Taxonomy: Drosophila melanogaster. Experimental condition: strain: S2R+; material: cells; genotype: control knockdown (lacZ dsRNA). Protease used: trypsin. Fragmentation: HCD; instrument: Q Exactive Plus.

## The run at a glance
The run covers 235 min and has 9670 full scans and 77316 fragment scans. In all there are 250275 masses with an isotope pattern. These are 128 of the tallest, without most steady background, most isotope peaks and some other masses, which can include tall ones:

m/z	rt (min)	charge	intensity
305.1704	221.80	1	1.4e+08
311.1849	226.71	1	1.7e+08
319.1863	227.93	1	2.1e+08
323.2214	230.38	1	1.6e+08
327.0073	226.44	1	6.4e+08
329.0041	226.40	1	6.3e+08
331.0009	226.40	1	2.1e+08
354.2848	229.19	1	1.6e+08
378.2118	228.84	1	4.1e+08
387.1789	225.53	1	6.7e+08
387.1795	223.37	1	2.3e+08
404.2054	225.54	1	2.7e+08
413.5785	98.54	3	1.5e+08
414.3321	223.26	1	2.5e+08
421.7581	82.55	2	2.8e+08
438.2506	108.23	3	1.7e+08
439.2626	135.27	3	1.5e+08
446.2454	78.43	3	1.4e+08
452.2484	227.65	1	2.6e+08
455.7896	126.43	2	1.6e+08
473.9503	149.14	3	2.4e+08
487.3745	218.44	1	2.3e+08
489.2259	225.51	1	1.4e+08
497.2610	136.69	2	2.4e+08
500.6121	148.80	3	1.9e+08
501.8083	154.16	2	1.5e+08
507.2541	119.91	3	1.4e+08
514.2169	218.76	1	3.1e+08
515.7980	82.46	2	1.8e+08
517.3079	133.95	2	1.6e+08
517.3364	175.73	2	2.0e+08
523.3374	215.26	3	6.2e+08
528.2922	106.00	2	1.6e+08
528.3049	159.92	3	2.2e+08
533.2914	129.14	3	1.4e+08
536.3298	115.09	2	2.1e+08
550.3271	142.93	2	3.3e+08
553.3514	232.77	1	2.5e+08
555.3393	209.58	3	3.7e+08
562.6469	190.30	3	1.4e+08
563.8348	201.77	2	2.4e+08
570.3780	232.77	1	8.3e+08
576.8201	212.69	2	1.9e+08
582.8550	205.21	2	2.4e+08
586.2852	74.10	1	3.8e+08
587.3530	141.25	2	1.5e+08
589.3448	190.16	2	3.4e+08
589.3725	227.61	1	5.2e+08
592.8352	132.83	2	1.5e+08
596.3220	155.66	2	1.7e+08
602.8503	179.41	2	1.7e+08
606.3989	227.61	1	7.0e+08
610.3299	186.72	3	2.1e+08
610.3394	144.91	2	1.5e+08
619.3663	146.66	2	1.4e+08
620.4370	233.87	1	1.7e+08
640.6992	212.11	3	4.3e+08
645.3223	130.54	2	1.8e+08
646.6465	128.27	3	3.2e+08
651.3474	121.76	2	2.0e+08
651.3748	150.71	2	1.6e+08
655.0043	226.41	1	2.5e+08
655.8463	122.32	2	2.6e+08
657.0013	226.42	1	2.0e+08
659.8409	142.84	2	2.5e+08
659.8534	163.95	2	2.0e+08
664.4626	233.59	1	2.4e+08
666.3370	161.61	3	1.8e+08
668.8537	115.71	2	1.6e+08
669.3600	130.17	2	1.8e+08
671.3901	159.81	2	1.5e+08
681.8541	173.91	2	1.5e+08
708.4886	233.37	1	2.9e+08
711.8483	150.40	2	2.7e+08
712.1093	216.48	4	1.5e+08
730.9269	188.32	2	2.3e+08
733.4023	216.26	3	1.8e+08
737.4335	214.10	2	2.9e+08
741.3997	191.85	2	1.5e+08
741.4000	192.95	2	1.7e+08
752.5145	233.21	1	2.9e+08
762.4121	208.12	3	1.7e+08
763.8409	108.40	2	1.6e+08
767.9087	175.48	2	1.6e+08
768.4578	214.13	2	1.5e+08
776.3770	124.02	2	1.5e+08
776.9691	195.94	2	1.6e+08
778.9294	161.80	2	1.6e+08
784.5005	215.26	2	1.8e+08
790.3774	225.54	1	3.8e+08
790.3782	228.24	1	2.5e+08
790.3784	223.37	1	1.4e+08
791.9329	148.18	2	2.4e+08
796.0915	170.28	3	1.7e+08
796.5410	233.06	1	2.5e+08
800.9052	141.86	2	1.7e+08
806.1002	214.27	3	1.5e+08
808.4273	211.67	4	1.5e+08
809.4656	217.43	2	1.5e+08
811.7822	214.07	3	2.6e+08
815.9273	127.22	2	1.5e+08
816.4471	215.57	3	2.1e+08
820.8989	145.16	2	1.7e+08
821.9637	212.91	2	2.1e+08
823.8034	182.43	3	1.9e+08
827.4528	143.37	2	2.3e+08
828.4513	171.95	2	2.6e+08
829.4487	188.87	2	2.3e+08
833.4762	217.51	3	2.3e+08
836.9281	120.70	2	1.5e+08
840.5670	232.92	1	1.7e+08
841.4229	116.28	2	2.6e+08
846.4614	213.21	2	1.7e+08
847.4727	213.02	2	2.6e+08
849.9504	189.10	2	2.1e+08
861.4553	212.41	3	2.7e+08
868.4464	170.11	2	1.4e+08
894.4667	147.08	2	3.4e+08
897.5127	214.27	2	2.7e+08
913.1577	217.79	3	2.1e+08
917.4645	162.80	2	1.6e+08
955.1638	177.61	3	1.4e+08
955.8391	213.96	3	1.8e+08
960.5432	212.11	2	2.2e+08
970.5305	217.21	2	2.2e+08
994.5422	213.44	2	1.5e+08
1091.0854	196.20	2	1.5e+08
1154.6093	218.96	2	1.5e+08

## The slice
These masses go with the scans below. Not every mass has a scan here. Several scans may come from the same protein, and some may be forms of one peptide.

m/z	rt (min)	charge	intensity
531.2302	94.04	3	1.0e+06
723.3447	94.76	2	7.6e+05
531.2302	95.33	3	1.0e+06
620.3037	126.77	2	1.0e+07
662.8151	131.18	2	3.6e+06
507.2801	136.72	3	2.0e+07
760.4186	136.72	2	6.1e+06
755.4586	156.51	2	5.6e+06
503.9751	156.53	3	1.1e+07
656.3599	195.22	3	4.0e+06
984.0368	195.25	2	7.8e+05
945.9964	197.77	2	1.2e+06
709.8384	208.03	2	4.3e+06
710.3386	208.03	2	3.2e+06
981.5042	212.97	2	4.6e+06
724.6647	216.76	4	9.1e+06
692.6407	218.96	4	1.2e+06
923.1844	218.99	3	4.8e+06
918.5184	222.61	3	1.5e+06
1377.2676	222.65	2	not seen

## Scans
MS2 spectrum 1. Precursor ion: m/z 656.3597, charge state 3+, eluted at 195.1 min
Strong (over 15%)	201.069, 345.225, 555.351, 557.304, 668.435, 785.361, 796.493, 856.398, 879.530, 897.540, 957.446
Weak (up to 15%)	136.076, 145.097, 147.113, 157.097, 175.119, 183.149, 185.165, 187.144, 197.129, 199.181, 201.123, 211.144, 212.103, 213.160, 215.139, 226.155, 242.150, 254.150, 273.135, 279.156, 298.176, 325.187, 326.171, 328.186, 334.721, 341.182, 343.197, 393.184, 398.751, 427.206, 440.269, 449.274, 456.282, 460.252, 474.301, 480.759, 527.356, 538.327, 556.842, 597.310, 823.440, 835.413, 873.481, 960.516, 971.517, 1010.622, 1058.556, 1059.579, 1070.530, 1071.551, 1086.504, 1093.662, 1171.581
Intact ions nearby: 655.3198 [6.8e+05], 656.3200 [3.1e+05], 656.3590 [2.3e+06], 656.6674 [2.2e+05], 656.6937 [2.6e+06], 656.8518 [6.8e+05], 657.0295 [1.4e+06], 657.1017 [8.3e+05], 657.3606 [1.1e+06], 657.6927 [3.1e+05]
Plausible peptides: {"KVDLVIQTLTAC[Nethylmaleimide]PDLGR": "99%"}
Protein: Nucleolar pre-ribosomal-associated protein 1 (Dmel\CG12499, Q9VD07)
Peaks accounted for: 175.119: y1 | 345.225: y3 | 460.252: y4 | 557.304: y5 | 279.156: y5 2+ | 785.361: y6 | 393.184: y6 2+ | 856.398: y7 | 957.446: y8 | 1070.530: y9 | 1171.581: y10 | 343.197: b3 | 456.282: b4 | 555.351: b5 | 668.435: b6 | 334.721: b6 2+ | 796.493: b7 | 398.751: b7 2+ | 897.540: b8 | 449.274: b8 2+ | 1010.622: b9 | 211.144: b2-NH3 | 325.187: b3-H2O | 326.171: b3-NH3 | 538.327: b5-NH3 | 879.530: b8-H2O | 440.269: b8-H2O 2+ | 1093.662: b10-H2O | 527.356: a5 | 185.165: internal LV-CO | 187.144: internal TL-CO | 197.129: internal TL-H2O | 213.160: internal LV | 215.139: internal TL | 242.150: internal IQ | 328.186: internal VDL

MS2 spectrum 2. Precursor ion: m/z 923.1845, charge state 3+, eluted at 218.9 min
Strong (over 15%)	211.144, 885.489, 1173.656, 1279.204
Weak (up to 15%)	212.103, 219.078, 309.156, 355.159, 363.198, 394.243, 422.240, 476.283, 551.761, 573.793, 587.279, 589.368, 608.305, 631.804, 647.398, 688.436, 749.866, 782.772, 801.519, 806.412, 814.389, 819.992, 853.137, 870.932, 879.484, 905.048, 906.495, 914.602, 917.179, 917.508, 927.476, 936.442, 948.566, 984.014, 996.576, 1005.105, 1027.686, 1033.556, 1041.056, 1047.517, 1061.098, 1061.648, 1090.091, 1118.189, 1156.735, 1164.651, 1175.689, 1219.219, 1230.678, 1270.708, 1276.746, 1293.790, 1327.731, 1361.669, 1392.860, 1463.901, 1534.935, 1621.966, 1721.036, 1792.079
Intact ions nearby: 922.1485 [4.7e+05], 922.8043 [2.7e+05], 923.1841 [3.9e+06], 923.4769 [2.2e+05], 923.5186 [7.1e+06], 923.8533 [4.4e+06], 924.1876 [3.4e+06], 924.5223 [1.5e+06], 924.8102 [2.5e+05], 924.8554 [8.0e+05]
Plausible peptides: {"IPPNPQEAEAVSAAVHELLLVLLTSR": "99%"}
Protein: Nucleolar pre-ribosomal-associated protein 1 (Dmel\CG12499, Q9VD07)
Peaks accounted for: 363.198: y3 | 476.283: y4 | 589.368: y5 | 688.436: y6 | 801.519: y7 | 914.602: y8 | 1027.686: y9 | 1156.735: y10 | 1293.790: y11 | 647.398: y11 2+ | 1392.860: y12 | 1463.901: y13 | 1534.935: y14 | 1621.966: y15 | 1721.036: y16 | 1792.079: y17 | 996.576: y19 2+ | 1061.098: y20 2+ | 1173.656: y22 2+ | 1230.678: y23 2+ | 1279.204: y24 2+ | 853.137: y24 3+ | 1327.731: y25 2+ | 885.489: y25 3+ | 211.144: b2 | 422.240: b4 | 1047.517: b10 | 806.412: b16 2+ | 870.932: b17 2+ | 927.476: b18 2+ | 984.014: b19 2+ | 1090.091: b21 2+ | 1164.651: y22-H2O 2+ | 394.243: a4 | 917.179: prec-H2O 3+ | 917.508: prec-NH3 3+ | 212.103: internal PN | 309.156: internal PPN | 355.159: internal PQE

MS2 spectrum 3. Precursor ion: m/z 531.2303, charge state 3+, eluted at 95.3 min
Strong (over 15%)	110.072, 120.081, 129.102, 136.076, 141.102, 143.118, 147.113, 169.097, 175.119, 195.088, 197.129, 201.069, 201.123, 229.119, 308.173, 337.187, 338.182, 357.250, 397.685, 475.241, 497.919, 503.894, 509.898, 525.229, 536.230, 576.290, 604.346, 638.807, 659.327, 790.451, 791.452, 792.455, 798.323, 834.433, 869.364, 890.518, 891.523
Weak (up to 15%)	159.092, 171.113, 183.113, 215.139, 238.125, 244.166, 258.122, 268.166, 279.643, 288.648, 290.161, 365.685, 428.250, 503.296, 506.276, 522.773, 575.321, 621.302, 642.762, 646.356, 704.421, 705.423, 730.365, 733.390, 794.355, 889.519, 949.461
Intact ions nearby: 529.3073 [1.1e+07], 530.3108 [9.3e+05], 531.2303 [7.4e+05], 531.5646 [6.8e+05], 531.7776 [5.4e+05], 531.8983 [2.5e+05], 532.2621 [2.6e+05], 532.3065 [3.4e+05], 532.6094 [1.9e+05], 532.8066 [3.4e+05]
Plausible peptides: {"HGIC[Nethylmaleimide]FDAM[Oxidation]THYR": "99%"}
Protein: Nucleolar pre-ribosomal-associated protein 1 (Dmel\CG12499, Q9VD07)
Peaks accounted for: 175.119: y1 | 338.182: y2 | 475.241: y3 | 238.125: y3 2+ | 576.290: y4 | 288.648: y4 2+ | 794.355: y6 | 397.685: y6 2+ | 642.762: y9 2+ | 195.088: b2 | 308.173: b3 | 536.230: b4 | 798.323: b6 | 869.364: b7 | 279.643: y4-H2O 2+ | 659.327: y5-CH4SO | 730.365: y6-CH4SO | 365.685: y6-CH4SO 2+ | 290.161: b3-H2O | 509.898: prec-CH4SO 3+ | 525.229: prec-H2O 3+ | 110.072: Imm-H | 120.081: Imm-F | 136.076: Imm-Y

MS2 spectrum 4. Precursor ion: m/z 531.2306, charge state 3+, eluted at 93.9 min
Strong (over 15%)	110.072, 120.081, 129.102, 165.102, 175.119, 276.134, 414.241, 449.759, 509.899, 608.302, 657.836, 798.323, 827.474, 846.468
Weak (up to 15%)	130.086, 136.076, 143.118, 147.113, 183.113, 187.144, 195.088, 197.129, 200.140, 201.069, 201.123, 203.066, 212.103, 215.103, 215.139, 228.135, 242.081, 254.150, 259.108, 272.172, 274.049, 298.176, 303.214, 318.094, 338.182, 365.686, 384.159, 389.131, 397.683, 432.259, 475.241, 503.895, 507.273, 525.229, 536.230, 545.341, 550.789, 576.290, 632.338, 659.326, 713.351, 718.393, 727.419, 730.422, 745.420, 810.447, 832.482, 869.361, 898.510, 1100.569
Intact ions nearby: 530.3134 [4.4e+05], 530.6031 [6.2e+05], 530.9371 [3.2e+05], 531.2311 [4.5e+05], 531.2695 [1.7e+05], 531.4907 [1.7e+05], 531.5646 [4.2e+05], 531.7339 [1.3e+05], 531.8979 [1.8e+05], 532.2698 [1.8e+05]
Same precursor as scan 3. Shared peaks include scan 3's b4, b6, b7, y1, y2, y3, y4 and y6 2+.
Plausible peptides: {"HGIC[Nethylmaleimide]FDAM[Oxidation]THYR": "99%"}
Protein: Nucleolar pre-ribosomal-associated protein 1 (Dmel\CG12499, Q9VD07)
Peaks accounted for: 175.119: y1 | 338.182: y2 | 475.241: y3 | 576.290: y4 | 397.683: y6 2+ | 195.088: b2 | 536.230: b4 | 798.323: b6 | 869.361: b7 | 659.326: y5-CH4SO | 365.686: y6-CH4SO 2+ | 509.899: prec-CH4SO 3+ | 525.229: prec-H2O 3+ | 110.072: Imm-H | 120.081: Imm-F | 136.076: Imm-Y
Likely interfering peptide: FQVDSDAPNALEKR, 3+, precursor 530.60. Ions: 276.134: b2 | 303.214: y2 | 432.259: y3 | 545.341: y4 | 730.422: y6 | 827.474: y7 | 898.510: y8 | 1100.569: y10

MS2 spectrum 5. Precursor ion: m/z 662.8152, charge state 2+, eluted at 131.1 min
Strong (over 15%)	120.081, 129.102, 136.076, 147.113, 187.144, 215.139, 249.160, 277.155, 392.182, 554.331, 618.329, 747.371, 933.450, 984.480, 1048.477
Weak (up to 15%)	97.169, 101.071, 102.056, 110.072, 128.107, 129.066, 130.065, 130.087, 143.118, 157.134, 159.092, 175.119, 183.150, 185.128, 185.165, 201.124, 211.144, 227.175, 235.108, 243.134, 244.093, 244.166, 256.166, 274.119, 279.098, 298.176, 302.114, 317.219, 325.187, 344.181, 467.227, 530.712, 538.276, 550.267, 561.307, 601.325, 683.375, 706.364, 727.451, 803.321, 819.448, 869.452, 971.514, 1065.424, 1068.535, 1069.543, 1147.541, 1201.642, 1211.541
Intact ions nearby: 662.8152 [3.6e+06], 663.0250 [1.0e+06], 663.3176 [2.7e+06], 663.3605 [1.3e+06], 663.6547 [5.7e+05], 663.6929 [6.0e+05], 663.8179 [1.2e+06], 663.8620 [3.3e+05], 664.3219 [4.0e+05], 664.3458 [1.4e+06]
Plausible peptides: {"LYDWEGPM[Oxidation]GLK": "99%"}
Protein: Nucleolar pre-ribosomal-associated protein 1 (Dmel\CG12499, Q9VD07)
Peaks accounted for: 147.113: y1 | 317.219: y3 | 561.307: y5 | 618.329: y6 | 747.371: y7 | 933.450: y8 | 467.227: y8 2+ | 1048.477: y9 | 1211.541: y10 | 277.155: b2 | 392.182: b3 | 129.102: y1-H2O | 130.087: y1-NH3 | 554.331: y6-CH4SO | 683.375: y7-CH4SO | 869.452: y8-CH4SO | 984.480: y9-CH4SO | 1147.541: y10-CH4SO | 249.160: a2 | 274.119: internal DW-CO | 279.098: internal YD | 302.114: internal DW | 102.056: Imm-E | 136.076: Imm-Y | 159.092: Imm-W

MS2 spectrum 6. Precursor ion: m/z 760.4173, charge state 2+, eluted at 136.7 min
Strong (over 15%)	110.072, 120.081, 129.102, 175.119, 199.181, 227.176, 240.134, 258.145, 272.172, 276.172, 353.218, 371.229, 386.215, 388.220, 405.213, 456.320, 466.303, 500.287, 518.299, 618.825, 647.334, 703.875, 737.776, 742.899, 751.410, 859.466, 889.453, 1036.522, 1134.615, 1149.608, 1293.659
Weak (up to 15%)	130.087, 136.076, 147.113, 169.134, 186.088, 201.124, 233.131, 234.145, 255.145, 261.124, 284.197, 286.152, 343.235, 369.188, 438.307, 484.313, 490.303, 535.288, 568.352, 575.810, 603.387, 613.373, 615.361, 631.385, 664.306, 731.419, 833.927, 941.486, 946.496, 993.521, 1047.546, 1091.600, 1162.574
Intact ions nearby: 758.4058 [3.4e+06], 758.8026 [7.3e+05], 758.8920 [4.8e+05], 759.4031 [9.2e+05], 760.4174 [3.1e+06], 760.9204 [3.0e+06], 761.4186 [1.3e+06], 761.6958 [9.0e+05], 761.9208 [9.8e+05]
Plausible peptides: {"LLGSLFKPYDNPR": "99%"}
Protein: Nucleolar pre-ribosomal-associated protein 1 (Dmel\CG12499, Q9VD07)
Peaks accounted for: 175.119: y1 | 272.172: y2 | 386.215: y3 | 664.306: y5 | 889.453: y7 | 1036.522: y8 | 1149.608: y9 | 618.825: y10 2+ | 1293.659: y11 | 647.334: y11 2+ | 703.875: y12 2+ | 227.176: b2 | 284.197: b3 | 371.229: b4 | 484.313: b5 | 631.385: b6 | 1134.615: b10 | 255.145: y2-NH3 | 369.188: y3-NH3 | 353.218: b4-H2O | 466.303: b5-H2O | 613.373: b6-H2O | 199.181: a2 | 343.235: a4 | 456.320: a5 | 603.387: a6 | 751.410: prec-H2O 2+ | 201.124: internal SL | 233.131: internal PY-CO | 240.134: internal LGS-H2O | 258.145: internal LGS | 261.124: internal PY | 276.172: internal FK | 405.213: internal GSLF | 120.081: Imm-F | 136.076: Imm-Y

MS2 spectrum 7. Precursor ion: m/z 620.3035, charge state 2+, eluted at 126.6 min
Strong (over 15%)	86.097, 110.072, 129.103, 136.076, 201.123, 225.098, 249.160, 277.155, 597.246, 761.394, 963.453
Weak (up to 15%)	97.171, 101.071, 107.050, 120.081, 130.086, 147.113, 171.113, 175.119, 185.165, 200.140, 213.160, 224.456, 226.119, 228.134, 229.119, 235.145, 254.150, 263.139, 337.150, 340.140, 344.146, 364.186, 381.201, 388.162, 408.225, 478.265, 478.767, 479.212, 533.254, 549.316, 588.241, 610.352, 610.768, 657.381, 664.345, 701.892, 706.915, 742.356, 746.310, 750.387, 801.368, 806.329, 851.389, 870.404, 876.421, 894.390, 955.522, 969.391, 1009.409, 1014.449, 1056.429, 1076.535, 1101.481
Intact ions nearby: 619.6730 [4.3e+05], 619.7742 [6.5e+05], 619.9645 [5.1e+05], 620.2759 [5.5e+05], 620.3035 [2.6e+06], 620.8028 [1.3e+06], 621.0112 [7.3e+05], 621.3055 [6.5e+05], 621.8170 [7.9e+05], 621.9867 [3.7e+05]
Plausible peptides: {"YLSDPDFNLR": "99%"}
Protein: Nucleolar pre-ribosomal-associated protein 1 (Dmel\CG12499, Q9VD07)
Peaks accounted for: 175.119: y1 | 549.316: y4 | 664.345: y5 | 761.394: y6 | 381.201: y6 2+ | 876.421: y7 | 963.453: y8 | 1076.535: y9 | 277.155: b2 | 364.186: b3 | 479.212: b4 | 249.160: a2 | 200.140: internal NL-CO | 201.123: internal LS | 228.134: internal NL | 86.097: Imm-L/I | 120.081: Imm-F | 136.076: Imm-Y

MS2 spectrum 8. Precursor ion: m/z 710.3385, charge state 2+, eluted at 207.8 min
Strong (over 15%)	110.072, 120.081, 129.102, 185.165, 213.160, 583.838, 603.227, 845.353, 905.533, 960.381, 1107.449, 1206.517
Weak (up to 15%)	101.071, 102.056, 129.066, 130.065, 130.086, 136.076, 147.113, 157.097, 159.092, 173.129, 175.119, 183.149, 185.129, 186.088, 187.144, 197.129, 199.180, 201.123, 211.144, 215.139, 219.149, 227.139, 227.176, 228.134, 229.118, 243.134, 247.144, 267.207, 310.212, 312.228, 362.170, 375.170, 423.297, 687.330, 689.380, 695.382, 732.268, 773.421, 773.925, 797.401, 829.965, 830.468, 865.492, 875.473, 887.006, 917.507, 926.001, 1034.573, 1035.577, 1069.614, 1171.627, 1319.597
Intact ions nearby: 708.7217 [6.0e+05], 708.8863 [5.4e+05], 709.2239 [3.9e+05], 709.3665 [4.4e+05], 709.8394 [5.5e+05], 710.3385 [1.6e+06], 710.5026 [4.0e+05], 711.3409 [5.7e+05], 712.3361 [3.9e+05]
Plausible peptides: {"VLVFDLEC[Nethylmaleimide]C[Nethylmaleimide]K as its M+1 isotope": "99%"}
Protein: Nucleolar pre-ribosomal-associated protein 1 (Dmel\CG12499, Q9VD07)
Peaks accounted for: 147.113: y1 | 375.170: y2 | 603.227: y3 | 732.268: y4 | 845.353: y5 | 960.381: y6 | 1107.449: y7 | 1206.517: y8 | 1319.597: y9 | 213.160: b2 | 312.228: b3 | 129.102: y1-H2O | 130.086: y1-NH3 | 185.165: a2 | 201.123: internal DL-CO | 215.139: internal LE-CO | 219.149: internal VF-CO | 229.118: internal DL | 243.134: internal LE | 247.144: internal VF | 362.170: internal VFD | 102.056: Imm-E | 120.081: Imm-F

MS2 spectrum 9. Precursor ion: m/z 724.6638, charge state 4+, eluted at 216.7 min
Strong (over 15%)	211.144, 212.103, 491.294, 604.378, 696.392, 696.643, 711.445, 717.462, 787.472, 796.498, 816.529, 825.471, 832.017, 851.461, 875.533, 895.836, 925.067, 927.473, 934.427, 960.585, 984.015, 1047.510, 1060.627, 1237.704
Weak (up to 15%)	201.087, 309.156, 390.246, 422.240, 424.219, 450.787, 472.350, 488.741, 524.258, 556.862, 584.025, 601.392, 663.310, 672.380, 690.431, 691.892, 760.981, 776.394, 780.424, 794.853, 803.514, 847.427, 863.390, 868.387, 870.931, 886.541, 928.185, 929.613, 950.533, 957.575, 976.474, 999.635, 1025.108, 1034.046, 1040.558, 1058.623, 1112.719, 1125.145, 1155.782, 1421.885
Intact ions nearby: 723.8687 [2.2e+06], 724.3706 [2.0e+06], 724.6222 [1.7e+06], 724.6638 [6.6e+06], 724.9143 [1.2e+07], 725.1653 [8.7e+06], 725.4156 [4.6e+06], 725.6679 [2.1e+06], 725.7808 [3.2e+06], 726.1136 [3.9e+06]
Relative to scan 2, this peptide measures about 128.09 Da heavier. The peaks in common include that scan's b2, b4, b10, b17 2+, b18 2+ and b19 2+. Shifted by that mass: that scan's y3 to 491.294 (y4 here), y4 to 604.378 (y5 here), y5 to 717.462 (y6 here), y6 to 816.529 (y7 here), y7 to 929.613 (y8 here).
Plausible peptides: {"IPPNPQEAEAVSAAVHELLLVLLTSRK": "99%"}
Protein: Nucleolar pre-ribosomal-associated protein 1 (Dmel\CG12499, Q9VD07)
Peaks accounted for: 390.246: y3 | 491.294: y4 | 604.378: y5 | 717.462: y6 | 816.529: y7 | 929.613: y8 | 1155.782: y10 | 1421.885: y12 | 711.445: y12 2+ | 760.981: y13 2+ | 796.498: y14 2+ | 832.017: y15 2+ | 875.533: y16 2+ | 584.025: y16 3+ | 925.067: y17 2+ | 960.585: y18 2+ | 1025.108: y19 2+ | 1060.627: y20 2+ | 1125.145: y21 2+ | 1237.704: y23 2+ | 825.471: y23 3+ | 895.836: y25 3+ | 928.185: y26 3+ | 696.392: y26 4+ | 211.144: b2 | 422.240: b4 | 776.394: b7 | 847.427: b8 | 976.474: b9 | 1047.510: b10 | 870.931: b17 2+ | 927.473: b18 2+ | 984.015: b19 2+ | 1040.558: b20 2+ | 201.087: internal EA | 212.103: internal PN | 309.156: internal PPN | 663.310: internal PPNPQE | 696.643: y26 4+ iso1
Likely interfering peptide: KYDEEFKPFM[Oxidation]EQFVTAVWELLVK, 4+, precursor 723.87. Ions: 472.350: y4 | 601.392: y5 | 787.472: y6 | 886.541: y7 | 957.575: y8 | 1058.623: y9

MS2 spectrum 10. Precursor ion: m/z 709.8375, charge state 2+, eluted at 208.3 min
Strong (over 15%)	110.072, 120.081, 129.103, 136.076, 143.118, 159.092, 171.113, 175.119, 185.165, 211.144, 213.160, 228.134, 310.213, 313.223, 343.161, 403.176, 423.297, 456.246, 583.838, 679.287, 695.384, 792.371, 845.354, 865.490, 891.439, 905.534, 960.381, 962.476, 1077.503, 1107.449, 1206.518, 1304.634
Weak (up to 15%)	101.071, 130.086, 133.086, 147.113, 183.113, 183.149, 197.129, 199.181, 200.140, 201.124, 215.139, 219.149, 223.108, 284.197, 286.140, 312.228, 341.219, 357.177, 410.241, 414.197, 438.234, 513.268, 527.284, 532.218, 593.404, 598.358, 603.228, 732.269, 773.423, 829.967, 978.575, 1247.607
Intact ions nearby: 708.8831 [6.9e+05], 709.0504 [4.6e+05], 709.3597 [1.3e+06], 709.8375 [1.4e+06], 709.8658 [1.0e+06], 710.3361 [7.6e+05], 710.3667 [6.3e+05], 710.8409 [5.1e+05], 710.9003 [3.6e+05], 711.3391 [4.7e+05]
Plausible peptides: {"VLVFDLEC[Nethylmaleimide]C[Nethylmaleimide]K": "99%"}
Protein: Nucleolar pre-ribosomal-associated protein 1 (Dmel\CG12499, Q9VD07)
Peaks accounted for: 147.113: y1 | 603.228: y3 | 732.269: y4 | 845.354: y5 | 960.381: y6 | 1107.449: y7 | 1206.518: y8 | 213.160: b2 | 312.228: b3 | 129.103: y1-H2O | 130.086: y1-NH3 | 185.165: a2 | 120.081: Imm-F
Likely interfering peptide: LGGLDAVLFEC[Nethylmaleimide]R, 2+, precursor 709.36. Ions: 171.113: b2 | 175.119: y1 | 228.134: b3 | 341.219: b4 | 403.176: y2 | 456.246: b5 | 527.284: b6 | 532.218: y3 | 679.287: y4 | 792.371: y5 | 891.439: y6 | 962.476: y7 | 1077.503: y8 | 1247.607: y10 | 1304.634: y11

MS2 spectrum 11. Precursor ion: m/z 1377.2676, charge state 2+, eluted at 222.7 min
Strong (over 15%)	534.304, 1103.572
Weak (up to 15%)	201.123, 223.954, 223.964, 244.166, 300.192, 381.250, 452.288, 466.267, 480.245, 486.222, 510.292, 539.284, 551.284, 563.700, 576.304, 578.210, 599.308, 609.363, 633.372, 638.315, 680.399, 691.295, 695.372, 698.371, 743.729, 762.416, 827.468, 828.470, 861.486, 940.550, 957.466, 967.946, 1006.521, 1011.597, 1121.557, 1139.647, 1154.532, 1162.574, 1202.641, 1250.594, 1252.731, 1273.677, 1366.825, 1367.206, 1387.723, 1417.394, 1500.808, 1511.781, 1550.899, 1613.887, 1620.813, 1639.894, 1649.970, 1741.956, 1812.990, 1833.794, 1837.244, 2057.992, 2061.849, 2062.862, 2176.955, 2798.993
Plausible peptides: {"DLPIAVAFLAQIINAVPPSALSAAFDK as its M+1 isotope": "99%"}
Protein: Nucleolar pre-ribosomal-associated protein 1 (Dmel\CG12499, Q9VD07)
Peaks accounted for: 480.245: y4 | 551.284: y5 | 638.315: y6 | 1006.521: y10 | 1103.572: y11 | 1202.641: y12 | 1273.677: y13 | 1387.723: y14 | 1500.808: y15 | 1613.887: y16 | 1741.956: y17 | 1812.990: y18 | 510.292: b5 | 609.363: b6 | 680.399: b7 | 827.468: b8 | 940.550: b9 | 1011.597: b10 | 1139.647: b11 | 1252.731: b12 | 1550.899: b15 | 1649.970: b16 | 201.123: a2 | 381.250: internal PIAV | 452.288: internal PIAVA | 466.267: internal PPSAL | 828.470: b8 iso1

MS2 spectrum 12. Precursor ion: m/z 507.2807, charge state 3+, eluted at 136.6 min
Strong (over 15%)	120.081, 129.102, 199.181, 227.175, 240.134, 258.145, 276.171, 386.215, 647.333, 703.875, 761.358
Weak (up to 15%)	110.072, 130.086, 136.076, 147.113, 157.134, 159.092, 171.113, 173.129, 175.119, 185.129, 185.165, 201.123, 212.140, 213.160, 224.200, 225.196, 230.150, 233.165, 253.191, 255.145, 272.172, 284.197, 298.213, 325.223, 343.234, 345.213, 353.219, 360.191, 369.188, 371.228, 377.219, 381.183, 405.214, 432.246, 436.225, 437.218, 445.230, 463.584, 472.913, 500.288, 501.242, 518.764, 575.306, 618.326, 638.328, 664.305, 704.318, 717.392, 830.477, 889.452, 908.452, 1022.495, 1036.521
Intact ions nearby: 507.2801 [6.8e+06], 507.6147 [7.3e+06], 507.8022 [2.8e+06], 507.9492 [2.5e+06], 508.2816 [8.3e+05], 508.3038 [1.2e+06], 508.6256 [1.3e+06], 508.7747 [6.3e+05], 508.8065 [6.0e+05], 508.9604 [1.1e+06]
The same neutral mass as scan 6, in a different charge state and at about the same time. The peaks in common include that scan's y1, y2, y3, y5, y7, y8, y11 2+ and y12 2+.
Plausible peptides: {"LLGSLFKPYDNPR": "99%"}
Protein: Nucleolar pre-ribosomal-associated protein 1 (Dmel\CG12499, Q9VD07)
Peaks accounted for: 175.119: y1 | 272.172: y2 | 386.215: y3 | 501.242: y4 | 664.305: y5 | 761.358: y6 | 381.183: y6 2+ | 889.452: y7 | 445.230: y7 2+ | 1036.521: y8 | 518.764: y8 2+ | 575.306: y9 2+ | 647.333: y11 2+ | 703.875: y12 2+ | 227.175: b2 | 284.197: b3 | 371.228: b4 | 255.145: y2-NH3 | 369.188: y3-NH3 | 436.225: y7-H2O 2+ | 638.328: y11-H2O 2+ | 353.219: b4-H2O | 199.181: a2 | 343.234: a4 | 171.113: internal LG | 173.129: internal SL-CO | 201.123: internal SL | 240.134: internal LGS-H2O | 258.145: internal LGS | 276.171: internal FK | 405.214: internal GSLF | 120.081: Imm-F | 136.076: Imm-Y

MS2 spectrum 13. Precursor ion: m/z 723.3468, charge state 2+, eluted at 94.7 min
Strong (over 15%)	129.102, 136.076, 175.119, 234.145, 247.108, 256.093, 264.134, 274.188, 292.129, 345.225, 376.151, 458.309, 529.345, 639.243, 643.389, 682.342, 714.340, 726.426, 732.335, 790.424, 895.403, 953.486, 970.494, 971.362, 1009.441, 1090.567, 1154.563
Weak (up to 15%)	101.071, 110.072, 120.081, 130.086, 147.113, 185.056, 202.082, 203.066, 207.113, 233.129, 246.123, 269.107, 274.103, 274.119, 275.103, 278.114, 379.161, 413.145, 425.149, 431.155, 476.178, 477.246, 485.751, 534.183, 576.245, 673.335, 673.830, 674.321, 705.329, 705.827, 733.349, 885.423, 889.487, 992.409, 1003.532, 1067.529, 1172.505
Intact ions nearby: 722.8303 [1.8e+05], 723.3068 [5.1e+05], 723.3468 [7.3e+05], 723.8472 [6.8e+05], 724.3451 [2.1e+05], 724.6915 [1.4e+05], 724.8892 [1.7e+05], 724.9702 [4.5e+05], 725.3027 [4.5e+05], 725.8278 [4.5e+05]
Plausible peptides: {"QYSNYM[Oxidation]NAIAVR": "99%"}
Protein: Nucleolar pre-ribosomal-associated protein 1 (Dmel\CG12499, Q9VD07)
Peaks accounted for: 175.119: y1 | 274.188: y2 | 345.225: y3 | 458.309: y4 | 529.345: y5 | 643.389: y6 | 790.424: y7 | 953.486: y8 | 477.246: y8 2+ | 1067.529: y9 | 1154.563: y10 | 292.129: b2 | 379.161: b3 | 1172.505: b10 | 726.426: y7-CH4SO | 889.487: y8-CH4SO | 1003.532: y9-CH4SO | 1090.567: y10-CH4SO | 274.119: b2-H2O | 275.103: b2-NH3 | 476.178: b4-NH3 | 639.243: b5-NH3 | 971.362: b8-NH3 | 101.071: a1 | 264.134: a2 | 714.340: prec-H2O 2+ | 202.082: internal SN | 278.114: internal NY | 425.149: internal NYM[Oxidation] | 136.076: Imm-Y

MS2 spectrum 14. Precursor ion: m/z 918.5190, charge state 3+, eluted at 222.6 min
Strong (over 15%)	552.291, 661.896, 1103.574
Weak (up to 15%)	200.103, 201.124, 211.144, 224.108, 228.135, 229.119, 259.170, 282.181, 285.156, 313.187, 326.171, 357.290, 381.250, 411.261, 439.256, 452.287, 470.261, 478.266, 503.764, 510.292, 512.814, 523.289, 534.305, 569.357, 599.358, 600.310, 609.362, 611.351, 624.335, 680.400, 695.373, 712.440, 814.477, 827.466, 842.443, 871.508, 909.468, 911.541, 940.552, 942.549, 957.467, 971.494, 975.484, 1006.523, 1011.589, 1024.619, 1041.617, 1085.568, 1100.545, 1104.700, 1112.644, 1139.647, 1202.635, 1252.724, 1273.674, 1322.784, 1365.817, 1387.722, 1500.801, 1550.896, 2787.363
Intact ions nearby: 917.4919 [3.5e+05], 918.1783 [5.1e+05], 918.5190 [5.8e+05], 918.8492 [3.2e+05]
Plausible peptides: {"DLPIAVAFLAQIINAVPPSALSAAFDK as its M+1 isotope": "99%"}
Protein: Nucleolar pre-ribosomal-associated protein 1 (Dmel\CG12499, Q9VD07)
Peaks accounted for: 909.468: y9 | 1006.523: y10 | 503.764: y10 2+ | 1103.574: y11 | 552.291: y11 2+ | 1202.635: y12 | 1273.674: y13 | 1387.722: y14 | 1500.801: y15 | 229.119: b2 | 326.171: b3 | 439.256: b4 | 510.292: b5 | 609.362: b6 | 680.400: b7 | 827.466: b8 | 940.552: b9 | 1011.589: b10 | 1139.647: b11 | 1252.724: b12 | 1365.817: b13 | 1550.896: b15 | 1085.568: y11-H2O | 201.124: a2 | 411.261: a4 | 200.103: internal AQ | 211.144: internal LP | 228.135: internal IN | 282.181: internal PIA | 285.156: internal NAV | 313.187: internal LAQ | 381.250: internal PIAV | 452.287: internal PIAVA | 599.358: internal PIAVAF

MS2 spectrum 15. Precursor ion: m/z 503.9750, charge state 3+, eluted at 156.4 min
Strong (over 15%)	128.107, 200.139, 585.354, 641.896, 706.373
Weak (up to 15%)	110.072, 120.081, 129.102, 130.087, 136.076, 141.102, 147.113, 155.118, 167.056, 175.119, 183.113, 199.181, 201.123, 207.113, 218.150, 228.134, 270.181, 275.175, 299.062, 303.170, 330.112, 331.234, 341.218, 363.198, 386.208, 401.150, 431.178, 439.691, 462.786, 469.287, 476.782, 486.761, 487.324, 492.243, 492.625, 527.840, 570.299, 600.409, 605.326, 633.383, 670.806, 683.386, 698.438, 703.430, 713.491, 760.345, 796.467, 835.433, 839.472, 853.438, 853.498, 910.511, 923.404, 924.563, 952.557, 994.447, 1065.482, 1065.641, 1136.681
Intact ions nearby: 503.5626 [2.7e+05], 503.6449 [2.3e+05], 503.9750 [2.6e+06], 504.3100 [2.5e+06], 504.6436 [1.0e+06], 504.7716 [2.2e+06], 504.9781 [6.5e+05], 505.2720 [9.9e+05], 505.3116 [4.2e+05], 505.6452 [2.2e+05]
Plausible peptides: {"NILDRGQLIGVLAK": "99%"}
Protein: Nucleolar pre-ribosomal-associated protein 1 (Dmel\CG12499, Q9VD07)
Peaks accounted for: 147.113: y1 | 218.150: y2 | 331.234: y3 | 487.324: y5 | 600.409: y6 | 713.491: y7 | 527.840: y10 2+ | 585.354: y11 2+ | 641.896: y12 2+ | 698.438: y13 2+ | 228.134: b2 | 341.218: b3 | 910.511: b8 | 129.102: y1-H2O | 130.087: y1-NH3 | 201.123: y2-NH3 | 633.383: y12-NH3 2+ | 200.139: a2 | 270.181: internal IGV

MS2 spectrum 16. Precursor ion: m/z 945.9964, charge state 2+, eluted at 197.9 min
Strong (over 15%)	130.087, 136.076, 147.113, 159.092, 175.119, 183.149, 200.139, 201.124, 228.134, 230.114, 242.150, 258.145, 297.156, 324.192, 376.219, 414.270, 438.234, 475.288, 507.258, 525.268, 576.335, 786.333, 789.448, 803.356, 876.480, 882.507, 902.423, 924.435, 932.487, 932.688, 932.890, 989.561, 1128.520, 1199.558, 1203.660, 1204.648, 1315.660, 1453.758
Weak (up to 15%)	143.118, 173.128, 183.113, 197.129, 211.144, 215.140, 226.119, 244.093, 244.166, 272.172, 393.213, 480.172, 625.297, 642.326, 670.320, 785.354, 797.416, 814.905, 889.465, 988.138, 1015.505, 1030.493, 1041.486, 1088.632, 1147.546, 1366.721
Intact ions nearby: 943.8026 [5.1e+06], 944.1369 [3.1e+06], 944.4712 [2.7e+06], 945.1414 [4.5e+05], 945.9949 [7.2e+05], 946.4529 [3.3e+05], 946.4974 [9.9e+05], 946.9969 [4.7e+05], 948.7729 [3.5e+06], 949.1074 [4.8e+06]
Plausible peptides: {"[Gln->pyro-Glu]-QVLNSYDVLSNVTVTQK": "99%"}
Protein: Nucleolar pre-ribosomal-associated protein 1 (Dmel\CG12499, Q9VD07)
Peaks accounted for: 147.113: y1 | 376.219: y3 | 475.288: y4 | 576.335: y5 | 789.448: y7 | 876.480: y8 | 989.561: y9 | 1088.632: y10 | 1203.660: y11 | 1366.721: y12 | 1453.758: y13 | 324.192: b3 | 438.234: b4 | 525.268: b5 | 803.356: b7 | 902.423: b8 | 1015.505: b9 | 1315.660: b12 | 130.087: y1-NH3 | 258.145: y2-NH3 | 507.258: b5-H2O | 670.320: b6-H2O | 785.354: b7-H2O | 786.333: b7-NH3 | 1199.558: b11-NH3 | 183.113: a2 | 173.128: internal LS-CO | 200.139: internal LN-CO | 201.124: internal LS | 228.134: internal LN | 230.114: internal TQ | 480.172: internal NSYD | 136.076: Imm-Y

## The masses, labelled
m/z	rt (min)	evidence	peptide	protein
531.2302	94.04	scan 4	HGIC[Nethylmaleimide]FDAM[Oxidation]THYR	Nucleolar pre-ribosomal-associated protein 1 (Q9VD07)
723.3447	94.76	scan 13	QYSNYM[Oxidation]NAIAVR	Nucleolar pre-ribosomal-associated protein 1 (Q9VD07)
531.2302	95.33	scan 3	HGIC[Nethylmaleimide]FDAM[Oxidation]THYR	Nucleolar pre-ribosomal-associated protein 1 (Q9VD07)
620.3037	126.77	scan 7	YLSDPDFNLR	Nucleolar pre-ribosomal-associated protein 1 (Q9VD07)
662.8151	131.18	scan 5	LYDWEGPM[Oxidation]GLK	Nucleolar pre-ribosomal-associated protein 1 (Q9VD07)
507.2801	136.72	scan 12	LLGSLFKPYDNPR	Nucleolar pre-ribosomal-associated protein 1 (Q9VD07)
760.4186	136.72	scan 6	LLGSLFKPYDNPR	Nucleolar pre-ribosomal-associated protein 1 (Q9VD07)
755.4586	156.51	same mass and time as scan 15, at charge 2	NILDRGQLIGVLAK	Nucleolar pre-ribosomal-associated protein 1 (Q9VD07)
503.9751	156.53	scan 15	NILDRGQLIGVLAK	Nucleolar pre-ribosomal-associated protein 1 (Q9VD07)
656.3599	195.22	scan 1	KVDLVIQTLTAC[Nethylmaleimide]PDLGR	Nucleolar pre-ribosomal-associated protein 1 (Q9VD07)
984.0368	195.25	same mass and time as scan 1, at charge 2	KVDLVIQTLTAC[Nethylmaleimide]PDLGR	Nucleolar pre-ribosomal-associated protein 1 (Q9VD07)
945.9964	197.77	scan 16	[Gln->pyro-Glu]-QVLNSYDVLSNVTVTQK	Nucleolar pre-ribosomal-associated protein 1 (Q9VD07)
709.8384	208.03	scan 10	VLVFDLEC[Nethylmaleimide]C[Nethylmaleimide]K	Nucleolar pre-ribosomal-associated protein 1 (Q9VD07)
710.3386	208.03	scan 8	VLVFDLEC[Nethylmaleimide]C[Nethylmaleimide]K as its M+1 isotope	Nucleolar pre-ribosomal-associated protein 1 (Q9VD07)
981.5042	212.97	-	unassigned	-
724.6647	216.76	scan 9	IPPNPQEAEAVSAAVHELLLVLLTSRK	Nucleolar pre-ribosomal-associated protein 1 (Q9VD07)
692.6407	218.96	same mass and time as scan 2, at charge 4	IPPNPQEAEAVSAAVHELLLVLLTSR	Nucleolar pre-ribosomal-associated protein 1 (Q9VD07)
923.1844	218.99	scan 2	IPPNPQEAEAVSAAVHELLLVLLTSR	Nucleolar pre-ribosomal-associated protein 1 (Q9VD07)
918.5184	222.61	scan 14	DLPIAVAFLAQIINAVPPSALSAAFDK as its M+1 isotope	Nucleolar pre-ribosomal-associated protein 1 (Q9VD07)
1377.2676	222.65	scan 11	DLPIAVAFLAQIINAVPPSALSAAFDK as its M+1 isotope	Nucleolar pre-ribosomal-associated protein 1 (Q9VD07)

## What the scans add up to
- Scans 1, 2, 3, 4, 5, 6, 7, 8, 9, 10, 11, 12, 13, 14, 15 and 16: 12 peptides of Nucleolar pre-ribosomal-associated protein 1 (Dmel\CG12499, Q9VD07). These scans cover residues 248-264, 301-314, 347-356, 361-371, 383-421, 431-460, 479-505, 533-542 and 555-566 of its 2059 residues.